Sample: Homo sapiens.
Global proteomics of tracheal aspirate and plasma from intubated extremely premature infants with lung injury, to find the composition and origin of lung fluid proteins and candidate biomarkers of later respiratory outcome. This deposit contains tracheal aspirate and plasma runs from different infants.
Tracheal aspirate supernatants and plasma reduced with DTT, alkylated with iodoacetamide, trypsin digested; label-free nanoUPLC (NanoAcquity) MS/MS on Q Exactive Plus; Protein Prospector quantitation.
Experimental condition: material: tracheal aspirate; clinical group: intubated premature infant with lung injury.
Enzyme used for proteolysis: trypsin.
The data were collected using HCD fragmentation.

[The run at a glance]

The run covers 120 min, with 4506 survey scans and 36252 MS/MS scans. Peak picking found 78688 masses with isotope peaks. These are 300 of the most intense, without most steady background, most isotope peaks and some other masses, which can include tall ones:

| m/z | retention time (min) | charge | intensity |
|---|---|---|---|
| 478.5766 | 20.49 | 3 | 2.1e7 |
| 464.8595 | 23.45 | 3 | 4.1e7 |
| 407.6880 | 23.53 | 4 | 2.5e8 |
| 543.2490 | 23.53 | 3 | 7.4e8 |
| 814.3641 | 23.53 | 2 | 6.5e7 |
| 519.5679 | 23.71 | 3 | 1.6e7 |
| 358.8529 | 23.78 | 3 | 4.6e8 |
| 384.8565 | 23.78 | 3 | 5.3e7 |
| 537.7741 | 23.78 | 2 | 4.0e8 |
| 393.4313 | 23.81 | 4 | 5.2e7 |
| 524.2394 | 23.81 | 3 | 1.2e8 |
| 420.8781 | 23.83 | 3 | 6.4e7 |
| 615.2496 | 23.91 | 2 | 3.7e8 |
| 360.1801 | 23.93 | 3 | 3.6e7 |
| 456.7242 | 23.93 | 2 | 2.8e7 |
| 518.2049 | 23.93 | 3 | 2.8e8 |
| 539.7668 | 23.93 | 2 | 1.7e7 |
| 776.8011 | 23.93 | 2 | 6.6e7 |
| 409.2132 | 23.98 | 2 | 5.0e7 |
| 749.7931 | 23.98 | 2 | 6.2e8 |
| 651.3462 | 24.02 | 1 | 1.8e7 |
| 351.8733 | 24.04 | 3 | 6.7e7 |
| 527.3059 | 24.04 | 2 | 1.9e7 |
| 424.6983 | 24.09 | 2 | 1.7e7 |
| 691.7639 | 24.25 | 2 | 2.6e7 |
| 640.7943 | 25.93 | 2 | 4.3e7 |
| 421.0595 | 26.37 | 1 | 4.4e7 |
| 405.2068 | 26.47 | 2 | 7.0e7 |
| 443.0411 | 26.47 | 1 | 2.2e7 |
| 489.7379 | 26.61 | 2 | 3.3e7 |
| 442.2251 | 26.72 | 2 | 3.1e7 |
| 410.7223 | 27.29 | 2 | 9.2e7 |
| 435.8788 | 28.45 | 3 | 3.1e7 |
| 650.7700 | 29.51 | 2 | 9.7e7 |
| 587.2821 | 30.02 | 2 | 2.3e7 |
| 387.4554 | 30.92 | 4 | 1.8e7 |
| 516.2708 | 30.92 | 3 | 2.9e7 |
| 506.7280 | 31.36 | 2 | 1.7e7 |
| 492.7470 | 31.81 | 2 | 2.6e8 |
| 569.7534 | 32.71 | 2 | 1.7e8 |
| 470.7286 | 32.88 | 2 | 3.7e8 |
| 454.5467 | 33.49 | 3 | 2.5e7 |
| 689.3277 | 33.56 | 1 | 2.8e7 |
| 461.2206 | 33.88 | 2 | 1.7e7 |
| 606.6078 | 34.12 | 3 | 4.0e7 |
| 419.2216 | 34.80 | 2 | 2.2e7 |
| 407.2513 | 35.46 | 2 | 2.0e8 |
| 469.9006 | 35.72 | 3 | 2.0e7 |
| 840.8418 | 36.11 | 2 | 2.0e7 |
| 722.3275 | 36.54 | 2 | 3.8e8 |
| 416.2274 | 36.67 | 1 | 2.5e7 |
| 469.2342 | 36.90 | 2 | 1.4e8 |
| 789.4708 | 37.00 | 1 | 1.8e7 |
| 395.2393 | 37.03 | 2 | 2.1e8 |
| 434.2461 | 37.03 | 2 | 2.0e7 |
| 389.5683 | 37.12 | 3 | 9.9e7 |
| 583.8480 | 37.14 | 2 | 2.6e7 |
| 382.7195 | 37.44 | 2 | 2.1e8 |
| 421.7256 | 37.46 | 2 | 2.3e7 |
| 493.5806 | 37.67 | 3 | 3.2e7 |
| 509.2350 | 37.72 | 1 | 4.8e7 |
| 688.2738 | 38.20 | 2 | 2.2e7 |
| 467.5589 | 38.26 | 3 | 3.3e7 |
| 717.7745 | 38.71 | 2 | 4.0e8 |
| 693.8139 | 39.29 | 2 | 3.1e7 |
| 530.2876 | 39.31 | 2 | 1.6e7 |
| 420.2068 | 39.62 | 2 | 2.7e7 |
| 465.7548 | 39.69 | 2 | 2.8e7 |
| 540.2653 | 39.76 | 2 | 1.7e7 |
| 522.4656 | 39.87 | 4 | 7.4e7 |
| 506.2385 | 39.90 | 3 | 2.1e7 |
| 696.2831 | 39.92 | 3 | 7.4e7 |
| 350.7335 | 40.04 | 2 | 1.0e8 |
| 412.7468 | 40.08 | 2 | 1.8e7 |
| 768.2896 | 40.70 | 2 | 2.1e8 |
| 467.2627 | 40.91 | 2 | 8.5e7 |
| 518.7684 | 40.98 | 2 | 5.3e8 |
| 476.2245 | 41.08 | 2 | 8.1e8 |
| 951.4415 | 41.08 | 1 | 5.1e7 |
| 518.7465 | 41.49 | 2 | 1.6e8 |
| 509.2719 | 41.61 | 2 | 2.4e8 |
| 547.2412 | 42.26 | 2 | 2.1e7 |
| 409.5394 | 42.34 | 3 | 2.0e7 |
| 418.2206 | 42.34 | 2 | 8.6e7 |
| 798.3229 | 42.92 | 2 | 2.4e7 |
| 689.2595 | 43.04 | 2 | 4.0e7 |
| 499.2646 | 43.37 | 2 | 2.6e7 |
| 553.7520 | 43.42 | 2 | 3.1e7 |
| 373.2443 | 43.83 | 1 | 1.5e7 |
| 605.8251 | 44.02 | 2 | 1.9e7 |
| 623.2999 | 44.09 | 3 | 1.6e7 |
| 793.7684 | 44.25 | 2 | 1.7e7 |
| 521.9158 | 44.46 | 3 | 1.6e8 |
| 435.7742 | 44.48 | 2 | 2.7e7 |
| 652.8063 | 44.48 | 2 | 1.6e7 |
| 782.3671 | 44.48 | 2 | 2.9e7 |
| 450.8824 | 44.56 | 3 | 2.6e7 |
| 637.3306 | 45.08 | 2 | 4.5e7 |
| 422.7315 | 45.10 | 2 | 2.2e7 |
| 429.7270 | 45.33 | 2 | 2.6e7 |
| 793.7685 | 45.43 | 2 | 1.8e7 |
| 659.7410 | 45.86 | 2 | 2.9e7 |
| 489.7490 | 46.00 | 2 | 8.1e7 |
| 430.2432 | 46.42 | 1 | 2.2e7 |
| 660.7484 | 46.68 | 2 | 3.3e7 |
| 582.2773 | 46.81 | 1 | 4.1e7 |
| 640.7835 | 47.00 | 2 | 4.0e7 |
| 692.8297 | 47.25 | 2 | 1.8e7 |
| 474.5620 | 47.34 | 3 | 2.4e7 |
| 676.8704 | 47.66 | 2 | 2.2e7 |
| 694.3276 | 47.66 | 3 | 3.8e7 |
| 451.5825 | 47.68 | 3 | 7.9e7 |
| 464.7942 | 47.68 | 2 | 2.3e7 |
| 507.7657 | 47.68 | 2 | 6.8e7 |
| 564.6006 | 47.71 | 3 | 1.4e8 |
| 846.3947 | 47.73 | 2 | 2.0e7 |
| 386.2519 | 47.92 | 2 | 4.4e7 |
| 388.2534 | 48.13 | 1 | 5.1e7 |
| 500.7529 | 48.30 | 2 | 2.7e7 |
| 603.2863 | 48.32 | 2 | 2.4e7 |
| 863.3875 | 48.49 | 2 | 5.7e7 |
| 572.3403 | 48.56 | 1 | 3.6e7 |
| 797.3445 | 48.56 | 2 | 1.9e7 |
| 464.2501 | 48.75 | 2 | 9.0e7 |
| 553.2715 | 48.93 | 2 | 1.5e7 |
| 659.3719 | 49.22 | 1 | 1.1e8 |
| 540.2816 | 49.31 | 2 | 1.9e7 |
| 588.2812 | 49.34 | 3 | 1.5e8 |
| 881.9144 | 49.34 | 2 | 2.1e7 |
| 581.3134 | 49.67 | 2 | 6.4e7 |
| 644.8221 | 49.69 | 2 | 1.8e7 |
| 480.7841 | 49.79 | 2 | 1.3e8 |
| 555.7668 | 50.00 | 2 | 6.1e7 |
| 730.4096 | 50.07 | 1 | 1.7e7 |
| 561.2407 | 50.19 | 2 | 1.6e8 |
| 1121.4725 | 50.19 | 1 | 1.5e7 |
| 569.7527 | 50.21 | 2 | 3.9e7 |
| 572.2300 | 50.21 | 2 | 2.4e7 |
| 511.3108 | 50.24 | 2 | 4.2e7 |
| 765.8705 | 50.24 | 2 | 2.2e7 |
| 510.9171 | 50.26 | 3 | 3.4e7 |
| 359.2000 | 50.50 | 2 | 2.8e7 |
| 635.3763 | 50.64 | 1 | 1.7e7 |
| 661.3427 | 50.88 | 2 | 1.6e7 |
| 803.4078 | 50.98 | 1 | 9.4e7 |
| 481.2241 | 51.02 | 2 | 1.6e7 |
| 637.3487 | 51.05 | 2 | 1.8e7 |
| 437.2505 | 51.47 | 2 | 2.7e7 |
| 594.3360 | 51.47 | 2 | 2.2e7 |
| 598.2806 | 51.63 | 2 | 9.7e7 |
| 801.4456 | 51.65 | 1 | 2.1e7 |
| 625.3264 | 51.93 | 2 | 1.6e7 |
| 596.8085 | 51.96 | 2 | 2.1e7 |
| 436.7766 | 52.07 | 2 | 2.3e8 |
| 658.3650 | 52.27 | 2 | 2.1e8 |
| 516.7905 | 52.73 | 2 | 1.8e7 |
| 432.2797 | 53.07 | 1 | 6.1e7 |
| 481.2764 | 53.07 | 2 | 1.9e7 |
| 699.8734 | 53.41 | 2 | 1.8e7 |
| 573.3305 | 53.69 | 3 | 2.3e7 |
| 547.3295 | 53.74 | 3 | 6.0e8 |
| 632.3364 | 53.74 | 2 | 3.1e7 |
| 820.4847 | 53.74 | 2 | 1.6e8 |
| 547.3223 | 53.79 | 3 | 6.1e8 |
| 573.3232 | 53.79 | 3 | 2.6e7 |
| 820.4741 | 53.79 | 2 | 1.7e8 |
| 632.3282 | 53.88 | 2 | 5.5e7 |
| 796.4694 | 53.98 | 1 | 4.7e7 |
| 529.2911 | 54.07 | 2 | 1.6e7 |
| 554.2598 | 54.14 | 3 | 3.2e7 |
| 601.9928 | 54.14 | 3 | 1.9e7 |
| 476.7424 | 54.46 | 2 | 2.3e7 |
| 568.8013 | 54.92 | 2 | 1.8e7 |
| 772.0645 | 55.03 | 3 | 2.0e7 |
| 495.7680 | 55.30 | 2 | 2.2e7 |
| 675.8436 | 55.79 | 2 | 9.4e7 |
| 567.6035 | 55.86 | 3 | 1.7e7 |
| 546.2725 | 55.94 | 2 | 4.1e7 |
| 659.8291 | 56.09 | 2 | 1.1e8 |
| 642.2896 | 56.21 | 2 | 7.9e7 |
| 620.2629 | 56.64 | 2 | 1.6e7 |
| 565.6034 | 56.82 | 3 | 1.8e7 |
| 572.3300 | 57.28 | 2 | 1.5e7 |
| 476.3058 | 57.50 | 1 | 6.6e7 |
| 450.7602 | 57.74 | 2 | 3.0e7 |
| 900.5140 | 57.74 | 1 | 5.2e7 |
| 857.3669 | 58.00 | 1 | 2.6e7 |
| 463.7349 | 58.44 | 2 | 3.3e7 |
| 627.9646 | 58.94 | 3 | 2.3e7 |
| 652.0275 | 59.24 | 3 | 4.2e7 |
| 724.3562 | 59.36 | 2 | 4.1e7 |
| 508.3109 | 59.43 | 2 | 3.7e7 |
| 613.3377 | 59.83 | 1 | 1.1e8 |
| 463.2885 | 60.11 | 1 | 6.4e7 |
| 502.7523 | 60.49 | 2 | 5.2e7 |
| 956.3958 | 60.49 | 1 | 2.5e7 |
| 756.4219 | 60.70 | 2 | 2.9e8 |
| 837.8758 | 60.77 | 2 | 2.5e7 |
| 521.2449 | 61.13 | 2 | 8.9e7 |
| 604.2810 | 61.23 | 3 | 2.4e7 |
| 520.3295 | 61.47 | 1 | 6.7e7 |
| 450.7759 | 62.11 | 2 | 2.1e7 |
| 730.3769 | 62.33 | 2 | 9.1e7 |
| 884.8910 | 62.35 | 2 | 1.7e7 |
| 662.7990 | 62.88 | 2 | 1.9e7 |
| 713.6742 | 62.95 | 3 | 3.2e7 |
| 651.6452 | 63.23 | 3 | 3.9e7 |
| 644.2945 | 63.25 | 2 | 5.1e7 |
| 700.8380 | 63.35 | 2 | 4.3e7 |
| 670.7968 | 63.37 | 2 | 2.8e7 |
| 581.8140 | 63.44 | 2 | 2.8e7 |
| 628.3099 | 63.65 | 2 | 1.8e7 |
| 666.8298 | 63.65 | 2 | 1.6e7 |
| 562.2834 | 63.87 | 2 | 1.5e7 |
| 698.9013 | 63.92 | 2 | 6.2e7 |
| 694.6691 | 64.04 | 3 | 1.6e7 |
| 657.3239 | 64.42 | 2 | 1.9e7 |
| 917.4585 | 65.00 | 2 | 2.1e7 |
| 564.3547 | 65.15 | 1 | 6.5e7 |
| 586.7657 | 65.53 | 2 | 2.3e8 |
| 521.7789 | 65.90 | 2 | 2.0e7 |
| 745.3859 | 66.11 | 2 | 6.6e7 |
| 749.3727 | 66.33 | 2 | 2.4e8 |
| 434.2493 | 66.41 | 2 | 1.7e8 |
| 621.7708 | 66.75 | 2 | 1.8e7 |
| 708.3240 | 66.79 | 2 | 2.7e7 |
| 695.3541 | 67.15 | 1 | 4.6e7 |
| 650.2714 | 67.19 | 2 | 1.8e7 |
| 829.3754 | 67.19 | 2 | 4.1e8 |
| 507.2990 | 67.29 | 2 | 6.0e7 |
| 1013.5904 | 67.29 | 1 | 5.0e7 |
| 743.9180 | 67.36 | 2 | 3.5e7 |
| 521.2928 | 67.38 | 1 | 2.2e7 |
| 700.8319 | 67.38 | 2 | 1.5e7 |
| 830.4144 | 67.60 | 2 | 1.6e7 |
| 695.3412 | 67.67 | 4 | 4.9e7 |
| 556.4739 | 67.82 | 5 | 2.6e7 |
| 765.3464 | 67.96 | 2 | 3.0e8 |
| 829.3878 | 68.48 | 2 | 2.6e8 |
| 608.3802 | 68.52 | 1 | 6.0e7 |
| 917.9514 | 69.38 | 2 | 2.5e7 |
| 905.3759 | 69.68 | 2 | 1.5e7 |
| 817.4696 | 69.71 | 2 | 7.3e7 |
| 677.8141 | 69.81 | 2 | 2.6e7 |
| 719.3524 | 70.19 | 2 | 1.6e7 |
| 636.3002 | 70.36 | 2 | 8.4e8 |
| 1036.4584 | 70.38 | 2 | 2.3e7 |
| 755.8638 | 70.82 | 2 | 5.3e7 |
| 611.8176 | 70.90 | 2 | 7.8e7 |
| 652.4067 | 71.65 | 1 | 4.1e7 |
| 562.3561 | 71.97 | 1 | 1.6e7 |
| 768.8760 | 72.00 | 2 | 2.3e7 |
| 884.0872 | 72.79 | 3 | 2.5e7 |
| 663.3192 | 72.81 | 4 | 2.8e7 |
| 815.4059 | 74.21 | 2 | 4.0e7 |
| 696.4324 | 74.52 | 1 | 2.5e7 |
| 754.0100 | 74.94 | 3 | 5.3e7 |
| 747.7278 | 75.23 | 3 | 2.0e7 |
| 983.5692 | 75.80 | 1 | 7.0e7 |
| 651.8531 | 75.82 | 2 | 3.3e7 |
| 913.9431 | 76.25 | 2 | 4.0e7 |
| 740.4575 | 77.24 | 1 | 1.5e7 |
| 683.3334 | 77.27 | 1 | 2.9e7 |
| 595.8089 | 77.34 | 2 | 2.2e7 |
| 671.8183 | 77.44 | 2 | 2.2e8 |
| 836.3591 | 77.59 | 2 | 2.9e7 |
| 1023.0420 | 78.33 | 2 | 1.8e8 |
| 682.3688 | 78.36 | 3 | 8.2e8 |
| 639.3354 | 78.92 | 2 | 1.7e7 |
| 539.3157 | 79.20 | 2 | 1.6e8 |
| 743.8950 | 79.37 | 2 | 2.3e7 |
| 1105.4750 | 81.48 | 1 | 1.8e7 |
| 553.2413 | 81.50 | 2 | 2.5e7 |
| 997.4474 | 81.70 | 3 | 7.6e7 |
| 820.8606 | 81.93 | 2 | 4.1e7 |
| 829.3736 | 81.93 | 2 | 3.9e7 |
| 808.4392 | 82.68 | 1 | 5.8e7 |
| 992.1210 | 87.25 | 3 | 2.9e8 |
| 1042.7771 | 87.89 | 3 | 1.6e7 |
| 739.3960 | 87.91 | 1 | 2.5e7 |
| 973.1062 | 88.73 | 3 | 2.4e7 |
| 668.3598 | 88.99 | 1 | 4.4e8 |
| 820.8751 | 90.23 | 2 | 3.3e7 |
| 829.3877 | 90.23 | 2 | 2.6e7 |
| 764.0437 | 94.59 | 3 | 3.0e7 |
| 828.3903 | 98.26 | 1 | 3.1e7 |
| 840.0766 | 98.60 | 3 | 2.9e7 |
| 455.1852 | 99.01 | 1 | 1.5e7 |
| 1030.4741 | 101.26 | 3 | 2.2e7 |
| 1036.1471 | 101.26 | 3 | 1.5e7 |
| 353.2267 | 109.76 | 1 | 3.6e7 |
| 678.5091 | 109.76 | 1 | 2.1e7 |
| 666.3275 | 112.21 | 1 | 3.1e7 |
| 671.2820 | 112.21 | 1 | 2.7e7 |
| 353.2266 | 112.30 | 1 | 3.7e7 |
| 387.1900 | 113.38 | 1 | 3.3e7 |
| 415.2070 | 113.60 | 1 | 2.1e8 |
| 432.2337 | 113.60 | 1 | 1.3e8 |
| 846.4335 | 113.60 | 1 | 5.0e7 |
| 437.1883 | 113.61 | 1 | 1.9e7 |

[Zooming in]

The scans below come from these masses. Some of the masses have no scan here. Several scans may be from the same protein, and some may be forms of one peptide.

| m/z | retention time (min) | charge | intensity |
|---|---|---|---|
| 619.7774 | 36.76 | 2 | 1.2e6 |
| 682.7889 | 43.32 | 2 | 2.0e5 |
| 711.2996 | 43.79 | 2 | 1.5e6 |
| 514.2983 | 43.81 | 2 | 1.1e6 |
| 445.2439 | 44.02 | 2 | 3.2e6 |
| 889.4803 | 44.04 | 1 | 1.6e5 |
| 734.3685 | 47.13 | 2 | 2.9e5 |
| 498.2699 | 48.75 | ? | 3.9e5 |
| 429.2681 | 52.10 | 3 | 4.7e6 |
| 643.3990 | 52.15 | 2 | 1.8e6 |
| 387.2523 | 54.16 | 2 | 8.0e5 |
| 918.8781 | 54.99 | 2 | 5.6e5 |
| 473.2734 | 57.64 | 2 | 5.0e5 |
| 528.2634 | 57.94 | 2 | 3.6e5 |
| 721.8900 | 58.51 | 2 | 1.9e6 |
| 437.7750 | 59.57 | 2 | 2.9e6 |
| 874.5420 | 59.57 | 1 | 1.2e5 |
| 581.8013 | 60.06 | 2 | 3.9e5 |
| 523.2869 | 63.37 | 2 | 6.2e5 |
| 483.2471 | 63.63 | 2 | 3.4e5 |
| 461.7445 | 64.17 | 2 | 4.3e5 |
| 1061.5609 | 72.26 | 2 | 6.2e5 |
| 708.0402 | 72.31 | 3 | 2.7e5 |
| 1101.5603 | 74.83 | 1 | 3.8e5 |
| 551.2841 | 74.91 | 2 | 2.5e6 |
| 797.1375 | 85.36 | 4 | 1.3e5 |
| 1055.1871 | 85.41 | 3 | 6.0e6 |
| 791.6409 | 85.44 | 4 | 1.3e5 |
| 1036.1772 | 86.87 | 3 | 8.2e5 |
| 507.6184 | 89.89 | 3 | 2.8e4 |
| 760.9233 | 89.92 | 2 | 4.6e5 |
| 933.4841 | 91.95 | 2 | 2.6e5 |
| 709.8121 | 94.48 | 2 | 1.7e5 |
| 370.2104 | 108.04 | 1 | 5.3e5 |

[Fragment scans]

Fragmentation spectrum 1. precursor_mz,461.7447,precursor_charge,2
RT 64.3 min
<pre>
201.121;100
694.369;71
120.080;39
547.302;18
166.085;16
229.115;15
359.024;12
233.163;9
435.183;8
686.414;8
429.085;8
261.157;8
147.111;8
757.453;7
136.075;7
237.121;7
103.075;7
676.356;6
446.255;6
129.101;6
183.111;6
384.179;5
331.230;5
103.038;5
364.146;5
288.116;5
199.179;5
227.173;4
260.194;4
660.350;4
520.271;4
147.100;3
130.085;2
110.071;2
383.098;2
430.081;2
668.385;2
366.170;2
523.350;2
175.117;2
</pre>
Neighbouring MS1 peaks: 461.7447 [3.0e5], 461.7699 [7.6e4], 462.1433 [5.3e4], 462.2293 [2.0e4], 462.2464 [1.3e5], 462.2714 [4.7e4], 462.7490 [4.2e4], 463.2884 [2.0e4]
What each peak is: 147.111 y1 +K, 260.194 y2 +I, 331.230 y3 +A, 446.255 y4 +D, 547.302 y5 +T, 694.369 y6 +F, 229.115 b2 +DL, 129.101 y1-H2O, 130.085 y1-NH3, 676.356 y6-H2O, 201.121 a2, 233.163 int. LF-CO, 261.157 int. LF, 288.116 int. TDA, 364.146 int. FTD, 435.183 int. FTDA, 120.080 immonium F
Putative peptide: DLFTDAIK (confident, 99%)
Protein: Hsc70-interacting protein (ST13, P50502) (or a close relative)

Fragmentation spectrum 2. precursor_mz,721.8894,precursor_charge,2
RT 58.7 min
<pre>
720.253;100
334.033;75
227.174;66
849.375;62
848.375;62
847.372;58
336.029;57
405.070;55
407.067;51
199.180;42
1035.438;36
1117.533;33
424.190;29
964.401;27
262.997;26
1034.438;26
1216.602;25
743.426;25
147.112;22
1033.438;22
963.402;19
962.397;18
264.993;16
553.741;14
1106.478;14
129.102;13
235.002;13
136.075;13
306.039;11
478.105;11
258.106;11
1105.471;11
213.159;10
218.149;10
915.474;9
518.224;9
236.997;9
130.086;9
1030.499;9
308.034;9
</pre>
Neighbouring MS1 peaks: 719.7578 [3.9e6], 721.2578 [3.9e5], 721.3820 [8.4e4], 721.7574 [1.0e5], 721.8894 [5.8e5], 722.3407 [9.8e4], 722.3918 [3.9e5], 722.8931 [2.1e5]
What each peak is: 147.112 y1 +K, 743.426 y7, 915.474 y9 +GD, 1030.499 y10 +D, 1117.533 y11 +S, 1216.602 y12 +V, 227.174 b2 +IL, 129.102 y1-H2O, 130.086 y1-NH3, 199.180 a2
Putative peptide: ILVSDGDPTVGELK (fairly confident, 90%)
Protein: Inter-alpha-trypsin inhibitor heavy chain H2 (ITIH2, P19823)

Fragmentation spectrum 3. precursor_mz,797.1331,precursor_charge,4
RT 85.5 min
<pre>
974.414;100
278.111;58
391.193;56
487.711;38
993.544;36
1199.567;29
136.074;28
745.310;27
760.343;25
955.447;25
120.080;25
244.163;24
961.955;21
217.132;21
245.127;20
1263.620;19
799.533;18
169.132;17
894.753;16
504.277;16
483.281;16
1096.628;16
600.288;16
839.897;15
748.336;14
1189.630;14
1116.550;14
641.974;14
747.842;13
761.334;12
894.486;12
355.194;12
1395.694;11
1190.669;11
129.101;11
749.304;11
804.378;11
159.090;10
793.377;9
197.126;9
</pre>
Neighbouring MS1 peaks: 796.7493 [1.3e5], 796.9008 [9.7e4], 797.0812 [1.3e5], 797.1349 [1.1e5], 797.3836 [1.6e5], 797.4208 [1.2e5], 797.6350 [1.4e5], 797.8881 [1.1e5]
What each peak is: none
Putative peptide: none found

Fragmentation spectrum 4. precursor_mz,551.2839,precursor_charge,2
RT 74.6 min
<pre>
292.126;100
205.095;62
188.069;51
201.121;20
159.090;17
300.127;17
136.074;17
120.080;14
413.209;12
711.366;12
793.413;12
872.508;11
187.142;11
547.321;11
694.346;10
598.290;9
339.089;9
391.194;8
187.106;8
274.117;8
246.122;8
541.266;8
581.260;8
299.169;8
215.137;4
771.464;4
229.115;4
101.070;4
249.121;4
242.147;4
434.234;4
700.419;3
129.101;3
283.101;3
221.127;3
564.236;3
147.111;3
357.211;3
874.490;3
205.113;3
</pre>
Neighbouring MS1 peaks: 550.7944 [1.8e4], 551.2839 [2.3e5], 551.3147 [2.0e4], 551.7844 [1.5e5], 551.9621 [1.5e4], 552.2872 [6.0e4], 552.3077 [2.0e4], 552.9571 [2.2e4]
What each peak is: 147.111 y1 +K, 300.127 b3 +GQN, 413.209 b4 +L, 541.266 b5 +Q, 598.290 b6 +G, 711.366 b7 +I, 129.101 y1-H2O, 283.101 b3-NH3, 581.260 b6-NH3, 694.346 b7-NH3, 101.070 immonium Q
Putative peptide: GQNLQGIEDK (confident, 98%)
Protein: PH-interacting protein (PHIP, Q8WWQ0)

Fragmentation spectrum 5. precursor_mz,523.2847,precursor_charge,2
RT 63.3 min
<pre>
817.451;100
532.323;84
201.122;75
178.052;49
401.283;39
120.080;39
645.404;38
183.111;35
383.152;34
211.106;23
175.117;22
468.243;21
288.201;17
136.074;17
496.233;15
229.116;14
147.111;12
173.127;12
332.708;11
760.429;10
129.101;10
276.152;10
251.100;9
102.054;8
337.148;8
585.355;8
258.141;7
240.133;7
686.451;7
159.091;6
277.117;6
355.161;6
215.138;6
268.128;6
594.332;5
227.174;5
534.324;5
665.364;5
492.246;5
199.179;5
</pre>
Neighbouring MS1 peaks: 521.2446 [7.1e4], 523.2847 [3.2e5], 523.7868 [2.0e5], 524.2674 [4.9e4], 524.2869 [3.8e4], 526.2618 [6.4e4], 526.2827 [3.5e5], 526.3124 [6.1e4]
What each peak is: 175.117 y1 +R, 288.201 y2 +I, 401.283 y3 +L, 532.323 y4 +M, 645.404 y5 +I, 760.429 y6 +D, 817.451 y7 +G, 229.116 b2 +EV, 211.106 b2-H2O, 268.128 b3-H2O, 383.152 b4-H2O, 496.233 b5-H2O, 102.054 a1, 201.122 a2, 258.141 a3, 199.179 int. LI-CO, 227.174 int. LI
Putative peptide: EVGDIMLIR (confident, 99%)
Protein: Purine nucleoside phosphorylase (PNP, P00491)

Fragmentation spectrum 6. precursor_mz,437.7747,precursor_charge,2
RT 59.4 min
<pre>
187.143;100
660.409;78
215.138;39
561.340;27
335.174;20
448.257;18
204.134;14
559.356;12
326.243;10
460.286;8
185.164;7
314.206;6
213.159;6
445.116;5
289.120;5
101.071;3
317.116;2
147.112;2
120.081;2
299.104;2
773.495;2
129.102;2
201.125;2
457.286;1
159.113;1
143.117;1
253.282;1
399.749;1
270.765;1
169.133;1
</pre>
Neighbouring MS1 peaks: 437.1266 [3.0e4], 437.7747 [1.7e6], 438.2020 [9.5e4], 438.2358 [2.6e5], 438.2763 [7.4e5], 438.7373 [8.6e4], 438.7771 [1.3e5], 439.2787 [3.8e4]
What each peak is: 147.112 y1 +K, 204.134 y2 +G, 335.174 y3 +M, 448.257 y4 +L, 561.340 y5 +L, 660.409 y6 +V, 773.495 y7 +L, 215.138 b2 +TL, 314.206 b3 +V, 129.102 y1-H2O, 187.143 a2, 185.164 int. LV-CO, 213.159 int. LV, 326.243 int. LVL
Putative peptide: TLVLLMGK (confident, 99%)
Protein: Profilin-1 (PFN1, P07737)

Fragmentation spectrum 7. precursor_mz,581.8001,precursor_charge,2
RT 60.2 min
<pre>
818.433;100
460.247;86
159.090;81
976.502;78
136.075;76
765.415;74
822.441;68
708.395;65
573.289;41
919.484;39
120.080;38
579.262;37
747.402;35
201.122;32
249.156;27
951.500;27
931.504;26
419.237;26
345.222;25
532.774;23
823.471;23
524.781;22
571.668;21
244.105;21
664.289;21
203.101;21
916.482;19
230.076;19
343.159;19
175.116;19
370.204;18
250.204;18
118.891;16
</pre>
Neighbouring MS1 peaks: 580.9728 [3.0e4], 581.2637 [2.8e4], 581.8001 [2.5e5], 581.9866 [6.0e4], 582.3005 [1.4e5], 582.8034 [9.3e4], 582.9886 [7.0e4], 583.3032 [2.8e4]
What each peak is: 370.204 y3 +HTL, 708.395 y7, 765.415 y8 +G, 822.441 y9 +G, 919.484 y10 +P, 460.247 y10^2, 976.502 y11 +G, 244.105 b2 +WG, 747.402 y8-H2O, 573.289 prec-NH3^2, 159.090 immonium W
Putative peptide: WGPGGPAGLHTL (confident, 99%)
Protein: Leucine-rich repeat neuronal protein 4 (LRRN4, Q8WUT4)

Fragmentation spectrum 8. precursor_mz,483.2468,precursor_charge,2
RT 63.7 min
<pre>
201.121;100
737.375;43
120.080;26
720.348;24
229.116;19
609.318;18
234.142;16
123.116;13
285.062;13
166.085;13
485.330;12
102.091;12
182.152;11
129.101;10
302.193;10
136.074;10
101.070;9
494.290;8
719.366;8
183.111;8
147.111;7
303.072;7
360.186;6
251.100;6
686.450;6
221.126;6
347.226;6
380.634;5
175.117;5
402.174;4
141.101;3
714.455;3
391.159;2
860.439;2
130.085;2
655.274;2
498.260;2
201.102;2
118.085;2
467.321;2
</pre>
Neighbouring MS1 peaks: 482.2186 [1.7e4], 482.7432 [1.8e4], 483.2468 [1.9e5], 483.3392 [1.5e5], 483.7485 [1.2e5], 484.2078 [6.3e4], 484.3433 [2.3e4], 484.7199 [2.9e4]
What each peak is: 147.111 y1 +K, 234.142 y2 +S, 347.226 y3 +L, 494.290 y4 +F, 609.318 y5 +D, 737.375 y6 +Q, 229.116 b2 +DL, 129.101 y1-H2O, 130.085 y1-NH3, 719.366 y6-H2O, 720.348 y6-NH3, 360.186 y6-H2O^2, 201.121 a2, 391.159 int. QDF, 101.070 immonium Q, 120.080 immonium F
Putative peptide: DLQDFLSK (confident, 99%)
Protein: Inter-alpha-trypsin inhibitor heavy chain H2 (ITIH2, P19823)

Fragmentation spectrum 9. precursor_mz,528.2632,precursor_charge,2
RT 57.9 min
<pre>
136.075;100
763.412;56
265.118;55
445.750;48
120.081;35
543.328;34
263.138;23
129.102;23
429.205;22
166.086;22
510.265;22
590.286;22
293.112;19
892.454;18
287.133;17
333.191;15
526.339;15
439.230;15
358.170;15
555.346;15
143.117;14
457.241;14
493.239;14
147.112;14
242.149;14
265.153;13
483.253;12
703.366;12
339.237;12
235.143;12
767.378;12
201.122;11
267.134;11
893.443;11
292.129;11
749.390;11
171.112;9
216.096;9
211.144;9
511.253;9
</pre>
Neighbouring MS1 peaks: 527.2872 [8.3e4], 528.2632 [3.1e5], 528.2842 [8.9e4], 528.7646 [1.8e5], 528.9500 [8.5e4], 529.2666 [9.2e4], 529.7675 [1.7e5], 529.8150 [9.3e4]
What each peak is: 147.112 y1 +K, 333.191 y2 +W, 543.328 y4 +PL, 763.412 y6 +GY, 892.454 y7 +E, 293.112 b2 +YE, 129.102 y1-H2O, 265.118 a2, 136.075 immonium Y
Putative peptide: YEGYPLWK (confident, 99%)
Protein: Purine nucleoside phosphorylase (PNP, P00491)

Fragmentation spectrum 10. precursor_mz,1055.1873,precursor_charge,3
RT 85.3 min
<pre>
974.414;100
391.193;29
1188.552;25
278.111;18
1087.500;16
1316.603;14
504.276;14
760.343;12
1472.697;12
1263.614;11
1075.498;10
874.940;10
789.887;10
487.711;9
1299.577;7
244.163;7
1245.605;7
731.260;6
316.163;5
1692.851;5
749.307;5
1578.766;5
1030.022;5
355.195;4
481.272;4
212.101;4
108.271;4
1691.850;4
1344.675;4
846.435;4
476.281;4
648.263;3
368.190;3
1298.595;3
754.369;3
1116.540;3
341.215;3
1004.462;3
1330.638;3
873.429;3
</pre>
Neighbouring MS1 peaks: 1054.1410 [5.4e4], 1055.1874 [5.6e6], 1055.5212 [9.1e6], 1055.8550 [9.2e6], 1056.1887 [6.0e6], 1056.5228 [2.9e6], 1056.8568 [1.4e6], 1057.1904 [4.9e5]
What each peak is: 244.163 y2 +PK, 648.263 y5 +C(+57.02)DE, 749.307 y6 +T, 974.414 y8 +PQ, 487.711 y8^2, 1087.500 y9 +L, 1188.552 y10 +T, 1316.603 y11 +Q, 1472.697 y13 +GV, 1330.638 y23^2, 278.111 b2 +YN, 391.193 b3 +I, 504.276 b4 +L, 1116.540 b9, 1263.614 b10 +F, 754.369 b12^2 +PF, 1578.766 b13 +A, 789.887 b13^2, 1691.850 b14 +L, 846.435 b14^2, 874.940 b15^2 +G, 355.195 y3-H2O, 1298.595 y11-H2O, 1299.577 y11-NH3, 1245.605 b10-H2O, 1030.022 b18-H2O^2, 476.281 a4, 316.163 int. PFA, 341.215 int. NIL, 731.260 int. PQTC(+57.02)DE, 760.343 int. PEKEEF, 1692.851 b14 iso1
Putative peptide: YNILPEKEEFPFALGVQTLPQTC(+57.02)DEPK (confident, 99%)
Protein: Alpha-2-macroglobulin (A2M, P01023)

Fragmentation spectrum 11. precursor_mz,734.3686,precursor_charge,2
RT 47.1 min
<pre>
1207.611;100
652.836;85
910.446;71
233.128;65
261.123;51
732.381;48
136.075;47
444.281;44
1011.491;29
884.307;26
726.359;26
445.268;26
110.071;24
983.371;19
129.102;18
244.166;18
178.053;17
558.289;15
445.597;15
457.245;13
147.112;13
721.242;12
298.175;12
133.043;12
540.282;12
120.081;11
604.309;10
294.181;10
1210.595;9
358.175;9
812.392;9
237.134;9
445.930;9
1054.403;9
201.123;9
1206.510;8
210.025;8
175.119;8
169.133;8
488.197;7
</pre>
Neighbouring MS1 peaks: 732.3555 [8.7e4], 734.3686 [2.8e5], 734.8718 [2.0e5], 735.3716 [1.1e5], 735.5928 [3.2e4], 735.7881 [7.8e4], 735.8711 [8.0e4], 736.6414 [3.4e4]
What each peak is: 147.112 y1 +K, 244.166 y2 +P, 726.359 y6, 910.446 y8 +PS, 1011.491 y9 +T, 1207.611 y11 +PV, 604.309 y11^2, 652.836 y12^2 +P, 261.123 b2 +YP, 358.175 b3 +P, 457.245 b4 +V, 558.289 b5 +T, 129.102 y1-H2O, 540.282 b5-H2O, 233.128 a2, 201.123 int. VT, 294.181 int. PPV, 298.175 int. PVT, 133.043 immonium C(cam), 136.075 immonium Y
Putative peptide: YPPVTPSPPC(+57.02)QPK (confident, 99%)
Protein: Small proline-rich protein 2B (SPRR2B, P35325) (or a close relative)

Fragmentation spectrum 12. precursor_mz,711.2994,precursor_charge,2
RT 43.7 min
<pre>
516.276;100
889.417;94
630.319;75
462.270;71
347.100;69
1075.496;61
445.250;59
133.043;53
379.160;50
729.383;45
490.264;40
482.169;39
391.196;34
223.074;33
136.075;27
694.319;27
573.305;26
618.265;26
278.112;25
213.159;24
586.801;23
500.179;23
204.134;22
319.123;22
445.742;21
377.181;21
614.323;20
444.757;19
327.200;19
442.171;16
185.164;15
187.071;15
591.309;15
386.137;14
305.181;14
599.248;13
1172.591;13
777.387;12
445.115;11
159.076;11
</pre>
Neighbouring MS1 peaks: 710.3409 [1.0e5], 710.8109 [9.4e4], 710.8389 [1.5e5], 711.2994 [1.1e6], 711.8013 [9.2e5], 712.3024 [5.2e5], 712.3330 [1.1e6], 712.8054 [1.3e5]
What each peak is: 204.134 y2 +GK, 305.181 y3 +T, 516.276 y5 +PN, 630.319 y6 +N, 729.383 y7 +V, 889.417 y8 +C(+57.02), 1075.496 y9 +W, 618.265 y10^2 +C(+57.02), 187.071 b2 +GE, 347.100 b3 +C(+57.02), 159.076 a2, 133.043 immonium C(cam)
Putative peptide: GEC(+57.02)WC(+57.02)VNPNTGK (confident, 99%)
Protein: Insulin-like growth factor-binding protein 2 (IGFBP2, P18065)

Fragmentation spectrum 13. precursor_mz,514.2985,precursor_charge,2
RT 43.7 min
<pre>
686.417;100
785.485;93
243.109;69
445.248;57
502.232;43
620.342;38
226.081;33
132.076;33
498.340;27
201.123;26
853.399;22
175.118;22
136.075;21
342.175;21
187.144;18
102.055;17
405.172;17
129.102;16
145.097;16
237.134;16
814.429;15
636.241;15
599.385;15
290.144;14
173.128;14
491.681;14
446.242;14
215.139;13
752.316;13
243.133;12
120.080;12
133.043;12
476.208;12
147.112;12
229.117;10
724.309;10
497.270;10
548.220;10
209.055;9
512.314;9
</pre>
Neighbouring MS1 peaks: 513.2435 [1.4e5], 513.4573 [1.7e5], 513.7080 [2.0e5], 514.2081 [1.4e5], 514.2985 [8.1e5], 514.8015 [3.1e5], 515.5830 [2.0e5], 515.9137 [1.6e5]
What each peak is: 175.118 y1 +R, 498.340 y4 +PLL, 599.385 y5 +T, 686.417 y6 +S, 785.485 y7 +V, 243.109 b2 +NQ, 342.175 b3 +V, 226.081 b2-NH3
Putative peptide: NQVSTPLLR (confident, 99%)
Protein: Inter-alpha-trypsin inhibitor heavy chain H2 (ITIH2, P19823)

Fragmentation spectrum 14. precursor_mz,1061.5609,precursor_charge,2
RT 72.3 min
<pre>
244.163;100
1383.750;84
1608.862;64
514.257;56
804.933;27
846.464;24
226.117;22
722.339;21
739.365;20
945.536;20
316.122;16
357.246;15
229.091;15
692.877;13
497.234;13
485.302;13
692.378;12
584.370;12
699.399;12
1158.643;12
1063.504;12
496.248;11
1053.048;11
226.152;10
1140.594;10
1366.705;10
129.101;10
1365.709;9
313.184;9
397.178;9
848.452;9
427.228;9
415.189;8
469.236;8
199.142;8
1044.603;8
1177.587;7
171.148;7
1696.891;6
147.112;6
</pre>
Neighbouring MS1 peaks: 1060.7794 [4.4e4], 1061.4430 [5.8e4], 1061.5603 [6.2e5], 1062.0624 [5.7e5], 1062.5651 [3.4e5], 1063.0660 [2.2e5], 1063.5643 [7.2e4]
What each peak is: 147.112 y1 +K, 244.163 y2 +P, 357.246 y3 +I, 485.302 y4 +Q, 584.370 y5 +V, 699.399 y6 +D, 846.464 y7 +F, 945.536 y8 +V, 1044.603 y9 +V, 1158.643 y10 +N, 1383.750 y12 +PQ, 692.378 y12^2, 1608.862 y14 +PQ, 804.933 y14^2, 848.452 y15^2 +S, 199.142 b2 +VV, 313.184 b3 +N, 427.228 b4 +N, 514.257 b5 +S, 739.365 b7 +PQ, 1177.587 b11, 129.101 y1-H2O, 226.152 y2-H2O, 496.248 b5-H2O, 497.234 b5-NH3, 722.339 b7-NH3, 171.148 a2, 1053.048 prec-NH3^2, 226.117 int. PQ, 229.091 int. NN, 316.122 int. NNS, 415.189 int. VNNS, 692.877 y12^2 iso1
Putative peptide: VVNNSPQPQNVVFDVQIPK (confident, 99%)
Protein: Inter-alpha-trypsin inhibitor heavy chain H2 (ITIH2, P19823)

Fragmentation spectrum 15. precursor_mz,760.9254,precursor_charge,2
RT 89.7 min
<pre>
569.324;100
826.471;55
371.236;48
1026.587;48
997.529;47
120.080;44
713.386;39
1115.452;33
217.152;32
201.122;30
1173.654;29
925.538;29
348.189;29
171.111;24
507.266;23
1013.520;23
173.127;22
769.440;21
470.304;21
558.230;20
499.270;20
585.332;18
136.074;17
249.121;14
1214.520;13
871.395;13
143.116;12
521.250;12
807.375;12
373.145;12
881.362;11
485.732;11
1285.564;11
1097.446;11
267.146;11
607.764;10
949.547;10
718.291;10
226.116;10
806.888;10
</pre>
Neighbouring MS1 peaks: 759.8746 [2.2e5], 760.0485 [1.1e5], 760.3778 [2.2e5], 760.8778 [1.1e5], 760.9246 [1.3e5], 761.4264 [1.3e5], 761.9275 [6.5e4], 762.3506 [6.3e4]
What each peak is: 371.236 y3 +PVR, 470.304 y4 +V, 585.332 y5 +D, 713.386 y6 +Q, 826.471 y7 +L, 925.538 y8 +V, 1026.587 y9 +T, 1173.654 y10 +F, 201.122 b2 +SL, 348.189 b3 +F, 173.127 a2, 249.121 int. FT, 120.080 immonium F
Putative peptide: SLFFTVLQDVPVR (confident, 99%)
Protein: Alpha-2-macroglobulin (A2M, P01023)

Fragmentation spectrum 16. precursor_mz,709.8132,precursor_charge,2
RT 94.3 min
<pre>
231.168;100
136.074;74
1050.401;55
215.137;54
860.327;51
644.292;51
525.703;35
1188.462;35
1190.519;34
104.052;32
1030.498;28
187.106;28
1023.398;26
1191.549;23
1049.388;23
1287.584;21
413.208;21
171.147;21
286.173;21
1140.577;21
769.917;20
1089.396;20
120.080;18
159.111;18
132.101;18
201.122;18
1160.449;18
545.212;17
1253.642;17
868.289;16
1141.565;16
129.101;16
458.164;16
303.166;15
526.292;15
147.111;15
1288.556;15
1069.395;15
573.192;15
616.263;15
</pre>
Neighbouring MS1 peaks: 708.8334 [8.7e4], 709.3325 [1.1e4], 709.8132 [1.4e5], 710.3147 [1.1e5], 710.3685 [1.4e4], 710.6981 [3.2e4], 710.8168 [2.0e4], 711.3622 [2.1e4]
What each peak is: 1030.498 y9, 1190.519 y10 +C(+57.02), 1287.584 y11 +P, 644.292 y11^2, 104.052 immonium M
Putative peptide: MPC(+57.02)AELVREPGC(+57.02) (tentative, 50%); something unlisted (tentative, 50%)
Protein: Insulin-like growth factor-binding protein 2 (IGFBP2, P18065), if the peptide is right

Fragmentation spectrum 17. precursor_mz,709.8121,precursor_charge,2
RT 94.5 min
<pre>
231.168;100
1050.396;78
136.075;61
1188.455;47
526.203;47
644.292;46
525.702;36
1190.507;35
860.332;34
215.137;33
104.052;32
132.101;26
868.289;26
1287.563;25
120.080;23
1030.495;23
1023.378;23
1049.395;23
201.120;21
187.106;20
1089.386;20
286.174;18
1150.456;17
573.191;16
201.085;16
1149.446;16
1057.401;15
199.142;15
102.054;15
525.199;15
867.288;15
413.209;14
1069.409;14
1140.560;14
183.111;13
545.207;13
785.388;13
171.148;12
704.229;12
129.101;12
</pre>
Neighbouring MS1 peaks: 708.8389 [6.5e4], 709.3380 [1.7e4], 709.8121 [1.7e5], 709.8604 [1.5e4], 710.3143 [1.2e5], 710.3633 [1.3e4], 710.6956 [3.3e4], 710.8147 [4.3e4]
What each peak is: 1030.495 y9, 1190.507 y10 +C(+57.02), 1287.563 y11 +P, 644.292 y11^2, 102.054 immonium E, 104.052 immonium M
Putative peptide: MPC(+57.02)AELVREPGC(+57.02) (doubtful, 35%); something unlisted (leaning, 65%)
Protein: Insulin-like growth factor-binding protein 2 (IGFBP2, P18065), if the peptide is right

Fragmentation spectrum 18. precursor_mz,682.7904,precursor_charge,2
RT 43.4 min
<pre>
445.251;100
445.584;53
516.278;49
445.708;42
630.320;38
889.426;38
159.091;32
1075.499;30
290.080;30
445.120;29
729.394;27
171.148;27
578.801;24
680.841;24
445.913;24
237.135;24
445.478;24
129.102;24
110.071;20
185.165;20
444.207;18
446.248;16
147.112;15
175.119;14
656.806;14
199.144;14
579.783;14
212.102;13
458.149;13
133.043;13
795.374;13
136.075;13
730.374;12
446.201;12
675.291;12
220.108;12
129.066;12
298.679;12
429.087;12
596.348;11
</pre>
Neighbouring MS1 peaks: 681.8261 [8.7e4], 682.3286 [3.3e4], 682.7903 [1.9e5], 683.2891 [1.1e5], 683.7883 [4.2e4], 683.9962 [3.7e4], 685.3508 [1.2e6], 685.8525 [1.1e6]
Compared with scan 12, the neutral mass is about 57.02 Da lighter. The peaks in common include scan 12's y5, y6, y7, y8 and y9. Moved by the same mass: that scan's b3 to 290.080 (b2 here), y2 to 147.112 (y1 here).
What each peak is: 147.112 y1 +K, 516.278 y5, 630.320 y6 +N, 729.394 y7 +V, 889.426 y8 +C(+57.02), 1075.499 y9 +W, 290.080 b2 +EC(+57.02), 129.102 y1-H2O, 458.149 b3-H2O, 133.043 immonium C(cam), 159.091 immonium W
Putative peptide: EC(+57.02)WC(+57.02)VNPNTGK (confident, 99%)
Protein: Insulin-like growth factor-binding protein 2 (IGFBP2, P18065)

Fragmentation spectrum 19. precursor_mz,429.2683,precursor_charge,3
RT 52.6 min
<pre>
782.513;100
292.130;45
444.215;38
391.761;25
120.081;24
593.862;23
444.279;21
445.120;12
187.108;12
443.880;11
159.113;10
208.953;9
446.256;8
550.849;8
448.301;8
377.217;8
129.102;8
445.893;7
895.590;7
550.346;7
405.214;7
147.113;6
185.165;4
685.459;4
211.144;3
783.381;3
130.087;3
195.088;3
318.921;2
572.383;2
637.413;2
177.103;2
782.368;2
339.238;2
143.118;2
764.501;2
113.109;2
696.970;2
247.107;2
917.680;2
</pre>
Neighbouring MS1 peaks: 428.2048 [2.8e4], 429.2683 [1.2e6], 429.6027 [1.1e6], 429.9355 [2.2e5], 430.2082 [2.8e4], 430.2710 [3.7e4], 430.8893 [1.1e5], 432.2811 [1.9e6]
What each peak is: 147.113 y1 +K, 444.279 y4 +PTV, 572.383 y5 +K, 685.459 y6 +L, 782.513 y7 +P, 391.761 y7^2, 895.590 y8 +I, 448.301 y8^2, 550.346 y10^2 +GF, 593.862 y11^2 +S, 187.108 b2 +VS, 129.102 y1-H2O, 130.087 y1-NH3, 764.501 y7-H2O, 159.113 a2, 211.144 int. IP, 292.130 int. SGF, 339.238 int. PLK, 405.214 int. SGFI, 120.081 immonium F, 550.849 y10^2 iso1
Putative peptide: VSGFIPLKPTVK (confident, 99%)
Protein: Alpha-2-macroglobulin (A2M, P01023) (or a close relative)

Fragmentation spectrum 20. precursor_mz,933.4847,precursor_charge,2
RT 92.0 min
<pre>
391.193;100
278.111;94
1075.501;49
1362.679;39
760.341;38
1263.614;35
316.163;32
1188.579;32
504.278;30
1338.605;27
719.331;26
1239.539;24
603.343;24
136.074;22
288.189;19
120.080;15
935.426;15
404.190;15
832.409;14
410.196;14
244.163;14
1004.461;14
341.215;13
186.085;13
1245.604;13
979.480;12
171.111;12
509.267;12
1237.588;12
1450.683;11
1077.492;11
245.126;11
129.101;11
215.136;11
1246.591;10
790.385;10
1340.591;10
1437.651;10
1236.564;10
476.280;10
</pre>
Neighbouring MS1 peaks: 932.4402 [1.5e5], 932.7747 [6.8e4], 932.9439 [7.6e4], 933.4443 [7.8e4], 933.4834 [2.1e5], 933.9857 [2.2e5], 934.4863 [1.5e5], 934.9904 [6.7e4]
Against scan 10, the neutral mass is about 1297.59 Da lighter. The peaks in common include scan 10's b2, b3, b4 and b10.
What each peak is: 288.189 y3 +LGV, 603.343 y6 +PFA, 1362.679 y12, 278.111 b2 +YN, 391.193 b3 +I, 504.278 b4 +L, 1263.614 b10, 341.215 y4-H2O, 1245.604 b10-H2O, 1246.591 b10-NH3, 476.280 a4, 171.111 int. LG, 245.126 int. FP, 316.163 int. PFA, 760.341 int. PEKEEF, 120.080 immonium F, 136.074 immonium Y
Putative peptide: YNILPEKEEFPFALGV (fairly confident, 90%)
Protein: Alpha-2-macroglobulin (A2M, P01023)

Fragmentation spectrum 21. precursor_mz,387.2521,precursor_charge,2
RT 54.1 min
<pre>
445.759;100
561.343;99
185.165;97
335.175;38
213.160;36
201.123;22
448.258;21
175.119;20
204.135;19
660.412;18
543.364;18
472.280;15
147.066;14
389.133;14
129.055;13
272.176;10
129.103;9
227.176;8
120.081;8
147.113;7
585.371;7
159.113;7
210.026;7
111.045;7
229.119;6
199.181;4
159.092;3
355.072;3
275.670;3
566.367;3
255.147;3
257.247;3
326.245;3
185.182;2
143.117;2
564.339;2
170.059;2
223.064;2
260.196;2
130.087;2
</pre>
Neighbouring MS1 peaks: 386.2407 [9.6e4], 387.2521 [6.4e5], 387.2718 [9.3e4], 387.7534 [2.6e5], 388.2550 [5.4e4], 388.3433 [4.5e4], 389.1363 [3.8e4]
Relative to scan 6, the neutral mass is about 101.05 Da lighter. Shared peaks include that scan's y1, y2, y3, y4, y5 and y6. Moved by the same mass: that scan's b3 to 213.160 (b2 here).
What each peak is: 147.113 y1 +K, 204.135 y2 +G, 335.175 y3 +M, 448.258 y4 +L, 561.343 y5 +L, 660.412 y6 +V, 213.160 b2 +LV, 326.245 b3 +L, 129.103 y1-H2O, 130.087 y1-NH3, 185.165 a2, 199.181 int. LL-CO, 227.176 int. LL
Putative peptide: LVLLMGK (confident, 99%)
Protein: Profilin-1 (PFN1, P07737)

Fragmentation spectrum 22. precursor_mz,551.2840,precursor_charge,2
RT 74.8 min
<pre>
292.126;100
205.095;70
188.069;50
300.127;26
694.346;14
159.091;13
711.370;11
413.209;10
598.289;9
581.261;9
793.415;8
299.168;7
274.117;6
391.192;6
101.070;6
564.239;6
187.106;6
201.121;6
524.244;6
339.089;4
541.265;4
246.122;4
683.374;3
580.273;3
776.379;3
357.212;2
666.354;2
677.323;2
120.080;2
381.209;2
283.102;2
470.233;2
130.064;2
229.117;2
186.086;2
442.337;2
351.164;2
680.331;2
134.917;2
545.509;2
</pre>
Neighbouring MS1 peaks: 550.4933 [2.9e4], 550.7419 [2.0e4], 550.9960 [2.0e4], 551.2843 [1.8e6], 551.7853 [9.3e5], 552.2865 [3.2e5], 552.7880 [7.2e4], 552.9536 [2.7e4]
The same precursor as scan 4 and at about the same time. Recurring here: scan 4's b3, b4, b5, b6 and b7.
What each peak is: 186.086 b2 +GQ, 300.127 b3 +N, 413.209 b4 +L, 541.265 b5 +Q, 598.289 b6 +G, 711.370 b7 +I, 283.102 b3-NH3, 524.244 b5-NH3, 580.273 b6-H2O, 581.261 b6-NH3, 694.346 b7-NH3, 683.374 a7, 299.168 int. LQG, 101.070 immonium Q
Putative peptide: GQNLQGIEDK (fairly confident, 90%)
Protein: PH-interacting protein (PHIP, Q8WWQ0)

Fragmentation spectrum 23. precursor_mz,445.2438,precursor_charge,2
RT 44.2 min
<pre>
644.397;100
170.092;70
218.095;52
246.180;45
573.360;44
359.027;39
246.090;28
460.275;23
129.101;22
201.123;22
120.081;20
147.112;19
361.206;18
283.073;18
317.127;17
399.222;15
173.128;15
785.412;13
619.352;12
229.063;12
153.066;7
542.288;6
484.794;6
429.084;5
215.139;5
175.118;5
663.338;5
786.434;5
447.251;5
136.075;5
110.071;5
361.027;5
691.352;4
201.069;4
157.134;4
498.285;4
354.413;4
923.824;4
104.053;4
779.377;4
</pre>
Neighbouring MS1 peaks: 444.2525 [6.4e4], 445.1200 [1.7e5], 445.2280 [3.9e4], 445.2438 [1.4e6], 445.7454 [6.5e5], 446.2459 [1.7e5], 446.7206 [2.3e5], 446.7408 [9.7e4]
What each peak is: 147.112 y1 +K, 246.180 y2 +V, 361.206 y3 +D, 460.275 y4 +V, 573.360 y5 +I, 644.397 y6 +A, 246.090 b2 +NM, 317.127 b3 +A, 129.101 y1-H2O, 229.063 b2-NH3, 218.095 a2, 399.222 int. AIVD, 104.053 immonium M
Putative peptide: NMAIVDVK (confident, 99%)
Protein: Alpha-2-macroglobulin (A2M, P01023)

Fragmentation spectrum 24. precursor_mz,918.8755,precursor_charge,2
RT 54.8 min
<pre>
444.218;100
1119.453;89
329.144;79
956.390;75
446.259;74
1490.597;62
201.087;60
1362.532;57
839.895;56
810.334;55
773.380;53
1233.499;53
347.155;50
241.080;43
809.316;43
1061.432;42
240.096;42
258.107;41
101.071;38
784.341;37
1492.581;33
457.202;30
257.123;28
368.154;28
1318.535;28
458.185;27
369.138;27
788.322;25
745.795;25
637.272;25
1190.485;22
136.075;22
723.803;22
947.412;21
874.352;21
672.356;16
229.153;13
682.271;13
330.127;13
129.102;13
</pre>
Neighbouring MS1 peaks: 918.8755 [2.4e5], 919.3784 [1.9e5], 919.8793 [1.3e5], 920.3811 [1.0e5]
What each peak is: 347.155 y3 +QEA, 809.316 b7, 956.390 b8 +F, 1119.453 b9 +Y, 1233.499 b10 +N, 1362.532 b11 +E, 1490.597 b12 +Q, 745.795 b12^2, 874.352 b14^2 +QE, 201.087 y2-H2O, 329.144 y3-H2O, 330.127 y3-NH3, 457.202 y4-H2O, 458.185 y4-NH3, 240.096 int. EQ-H2O, 257.123 int. QQ, 258.107 int. EQ, 637.272 int. PEC(+57.02)HL, 784.341 int. PEC(+57.02)HLF, 101.071 immonium Q, 136.075 immonium Y
Putative peptide: GDPEC(+57.02)HLFYNEQQEA (confident, 99%)
Protein: Insulin-like growth factor-binding protein 2 (IGFBP2, P18065)

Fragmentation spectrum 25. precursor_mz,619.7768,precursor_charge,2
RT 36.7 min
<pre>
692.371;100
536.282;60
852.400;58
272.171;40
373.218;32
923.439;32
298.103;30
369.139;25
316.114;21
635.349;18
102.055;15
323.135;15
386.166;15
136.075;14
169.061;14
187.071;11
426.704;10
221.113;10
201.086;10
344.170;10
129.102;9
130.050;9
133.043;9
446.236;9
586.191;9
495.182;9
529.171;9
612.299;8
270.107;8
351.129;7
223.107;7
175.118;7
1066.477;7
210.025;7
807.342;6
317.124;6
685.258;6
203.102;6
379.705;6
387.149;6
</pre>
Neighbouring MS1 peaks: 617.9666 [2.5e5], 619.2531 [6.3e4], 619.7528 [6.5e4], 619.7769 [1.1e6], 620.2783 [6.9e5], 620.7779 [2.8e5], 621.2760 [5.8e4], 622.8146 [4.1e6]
What each peak is: 175.118 y1 +R, 272.171 y2 +P, 373.218 y3 +T, 536.282 y4 +Y, 635.349 y5 +V, 692.371 y6 +G, 852.400 y7 +C(+57.02), 426.704 y7^2, 923.439 y8 +A, 187.071 b2 +EG, 316.114 b3 +E, 387.149 b4 +A, 169.061 b2-H2O, 298.103 b3-H2O, 369.139 b4-H2O, 529.171 b5-H2O, 586.191 b6-H2O, 685.258 b7-H2O, 102.055 a1, 201.086 int. EA, 317.124 int. C(+57.02)GV, 133.043 immonium C(cam), 136.075 immonium Y
Putative peptide: EGEAC(+57.02)GVYTPR (confident, 99%)
Protein: Insulin-like growth factor-binding protein 2 (IGFBP2, P18065)

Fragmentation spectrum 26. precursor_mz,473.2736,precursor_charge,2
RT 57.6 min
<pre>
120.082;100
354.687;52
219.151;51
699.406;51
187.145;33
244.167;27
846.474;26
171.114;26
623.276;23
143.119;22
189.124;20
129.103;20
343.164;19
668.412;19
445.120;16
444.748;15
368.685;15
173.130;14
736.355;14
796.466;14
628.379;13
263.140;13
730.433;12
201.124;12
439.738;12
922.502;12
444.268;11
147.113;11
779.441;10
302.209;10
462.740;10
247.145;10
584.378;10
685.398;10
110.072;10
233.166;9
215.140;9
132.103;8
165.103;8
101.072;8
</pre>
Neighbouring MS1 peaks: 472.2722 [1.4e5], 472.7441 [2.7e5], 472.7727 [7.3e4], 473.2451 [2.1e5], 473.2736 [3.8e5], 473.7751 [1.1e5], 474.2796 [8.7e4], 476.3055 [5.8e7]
Compared with scan 14, the neutral mass is about 1176.57 Da lighter. Shared peaks include that scan's y1, y2, y5, y6 and y7.
What each peak is: 147.113 y1 +K, 244.167 y2 +P, 584.378 y5 +VQI, 699.406 y6 +D, 846.474 y7 +F, 247.145 b2 +VF, 129.103 y1-H2O, 219.151 a2, 343.164 int. DVQ, 101.072 immonium Q, 120.082 immonium F
Putative peptide: VFDVQIPK (confident, 99%)
Protein: Inter-alpha-trypsin inhibitor heavy chain H2 (ITIH2, P19823)

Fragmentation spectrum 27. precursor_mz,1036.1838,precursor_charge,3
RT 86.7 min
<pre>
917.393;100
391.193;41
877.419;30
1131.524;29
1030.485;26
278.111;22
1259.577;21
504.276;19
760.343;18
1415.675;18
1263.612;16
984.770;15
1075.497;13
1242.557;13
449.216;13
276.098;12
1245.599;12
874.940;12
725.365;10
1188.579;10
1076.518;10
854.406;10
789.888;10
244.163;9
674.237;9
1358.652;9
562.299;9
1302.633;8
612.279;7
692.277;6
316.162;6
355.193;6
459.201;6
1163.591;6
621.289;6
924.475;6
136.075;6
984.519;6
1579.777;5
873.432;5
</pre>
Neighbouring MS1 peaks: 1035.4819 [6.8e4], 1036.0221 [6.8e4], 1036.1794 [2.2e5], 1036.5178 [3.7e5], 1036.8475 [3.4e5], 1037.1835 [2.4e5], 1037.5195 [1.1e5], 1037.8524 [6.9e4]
Relative to scan 10, this peptide measures about 57.01 Da lighter. Recurring here: that scan's b2, b3, b4, b10, b13^2, b15^2 and y2. Moved by the same mass, divided by the ion's charge: scan 10's y8 to 917.393, y8^2 to 459.201, y9 to 1030.485, y10 to 1131.524, y11 to 1259.577.
What each peak is: 244.163 y2 +PK, 917.393 y8, 459.201 y8^2, 1030.485 y9 +L, 1131.524 y10 +T, 1259.577 y11 +Q, 1358.652 y12 +V, 1415.675 y13 +G, 278.111 b2 +YN, 391.193 b3 +I, 504.276 b4 +L, 1263.612 b10, 789.888 b13^2 +PFA, 874.940 b15^2 +LG, 924.475 b16^2 +V, 355.193 y3-H2O, 1242.557 y11-NH3, 621.289 y11-H2O^2, 1245.599 b10-H2O, 316.162 int. PFA, 674.237 int. PQTCDE, 760.343 int. PEKEEF, 136.075 immonium Y
Putative peptide: YNILPEKEEFPFALGVQTLPQTCDEPK (fairly confident, 90%)
Protein: Alpha-2-macroglobulin (A2M, P01023)

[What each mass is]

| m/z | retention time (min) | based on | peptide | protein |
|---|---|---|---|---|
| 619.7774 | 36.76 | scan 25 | EGEAC(+57.02)GVYTPR | IGFBP2 |
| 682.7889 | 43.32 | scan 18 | EC(+57.02)WC(+57.02)VNPNTGK | IGFBP2 |
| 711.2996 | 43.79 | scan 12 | GEC(+57.02)WC(+57.02)VNPNTGK | IGFBP2 |
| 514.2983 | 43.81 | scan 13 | NQVSTPLLR | ITIH2 |
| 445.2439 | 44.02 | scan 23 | NMAIVDVK | A2M |
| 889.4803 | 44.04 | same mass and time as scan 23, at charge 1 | NMAIVDVK | A2M |
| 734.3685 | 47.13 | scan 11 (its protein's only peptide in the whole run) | YPPVTPSPPC(+57.02)QPK | SPRR2B (or a close relative) (rests on one peptide) |
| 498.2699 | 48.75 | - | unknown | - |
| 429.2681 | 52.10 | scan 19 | VSGFIPLKPTVK | A2M (or a close relative) |
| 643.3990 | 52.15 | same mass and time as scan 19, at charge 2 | VSGFIPLKPTVK | A2M (or a close relative) |
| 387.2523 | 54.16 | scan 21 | LVLLMGK | PFN1 |
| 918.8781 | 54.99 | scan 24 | GDPEC(+57.02)HLFYNEQQEA | IGFBP2 |
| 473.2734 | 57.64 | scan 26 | VFDVQIPK | ITIH2 |
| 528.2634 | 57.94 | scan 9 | YEGYPLWK | PNP |
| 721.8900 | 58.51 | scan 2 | ILVSDGDPTVGELK | ITIH2 |
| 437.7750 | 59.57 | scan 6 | TLVLLMGK | PFN1 |
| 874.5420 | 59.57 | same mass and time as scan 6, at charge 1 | TLVLLMGK | PFN1 |
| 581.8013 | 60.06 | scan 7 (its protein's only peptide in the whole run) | WGPGGPAGLHTL | LRRN4 (rests on one peptide) |
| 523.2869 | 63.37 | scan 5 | EVGDIMLIR | PNP |
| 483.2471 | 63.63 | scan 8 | DLQDFLSK | ITIH2 |
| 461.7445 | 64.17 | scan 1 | DLFTDAIK | ST13 (or a close relative) |
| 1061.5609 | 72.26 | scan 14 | VVNNSPQPQNVVFDVQIPK | ITIH2 |
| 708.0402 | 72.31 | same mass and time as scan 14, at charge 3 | VVNNSPQPQNVVFDVQIPK | ITIH2 |
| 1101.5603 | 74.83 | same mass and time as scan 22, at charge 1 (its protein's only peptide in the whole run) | GQNLQGIEDK | PHIP (rests on one peptide) |
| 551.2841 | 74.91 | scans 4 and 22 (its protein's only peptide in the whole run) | GQNLQGIEDK | PHIP (rests on one peptide) |
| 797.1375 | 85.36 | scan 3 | unknown | - |
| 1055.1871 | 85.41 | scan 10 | YNILPEKEEFPFALGVQTLPQTC(+57.02)DEPK | A2M |
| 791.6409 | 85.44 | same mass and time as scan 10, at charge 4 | YNILPEKEEFPFALGVQTLPQTC(+57.02)DEPK | A2M |
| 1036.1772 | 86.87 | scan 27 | YNILPEKEEFPFALGVQTLPQTCDEPK | A2M |
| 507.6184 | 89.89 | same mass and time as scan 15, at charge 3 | SLFFTVLQDVPVR | A2M |
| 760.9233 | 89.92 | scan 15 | SLFFTVLQDVPVR | A2M |
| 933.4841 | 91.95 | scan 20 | YNILPEKEEFPFALGV | A2M |
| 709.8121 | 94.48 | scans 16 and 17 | MPC(+57.02)AELVREPGC(+57.02) (only a guess) | IGFBP2, if the peptide is right |
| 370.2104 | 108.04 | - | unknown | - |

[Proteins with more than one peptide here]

- Scans 2, 8, 13, 14 and 26: 5 peptides of Inter-alpha-trypsin inhibitor heavy chain H2 (ITIH2, P19823). These scans cover residues 94-112, 417-430, 491-499 and 564-571 of its 946 residues.
- Scans 5 and 9: 2 peptides of Purine nucleoside phosphorylase (PNP, P00491). These scans cover residues 88-95 and 125-133 of its 289 residues.
- Scans 6 and 21: 2 peptides of Profilin-1 (PFN1, P07737). These scans cover residues 109-116 of its 140 residues.
- Scans 10, 15, 19, 20, 23 and 27: 5 peptides of Alpha-2-macroglobulin (A2M, P01023). These scans cover residues 1330-1356, 1377-1384, 1386-1397 and 1428-1440 of its 1474 residues. 1 of the peptides could also come from a close relative.
- Scans 12, 18, 24 and 25: 4 peptides of Insulin-like growth factor-binding protein 2 (IGFBP2, P18065). These scans cover residues 94-104, 281-292 and 302-316 of its 325 residues. Scans 16 and 17 may belong here too.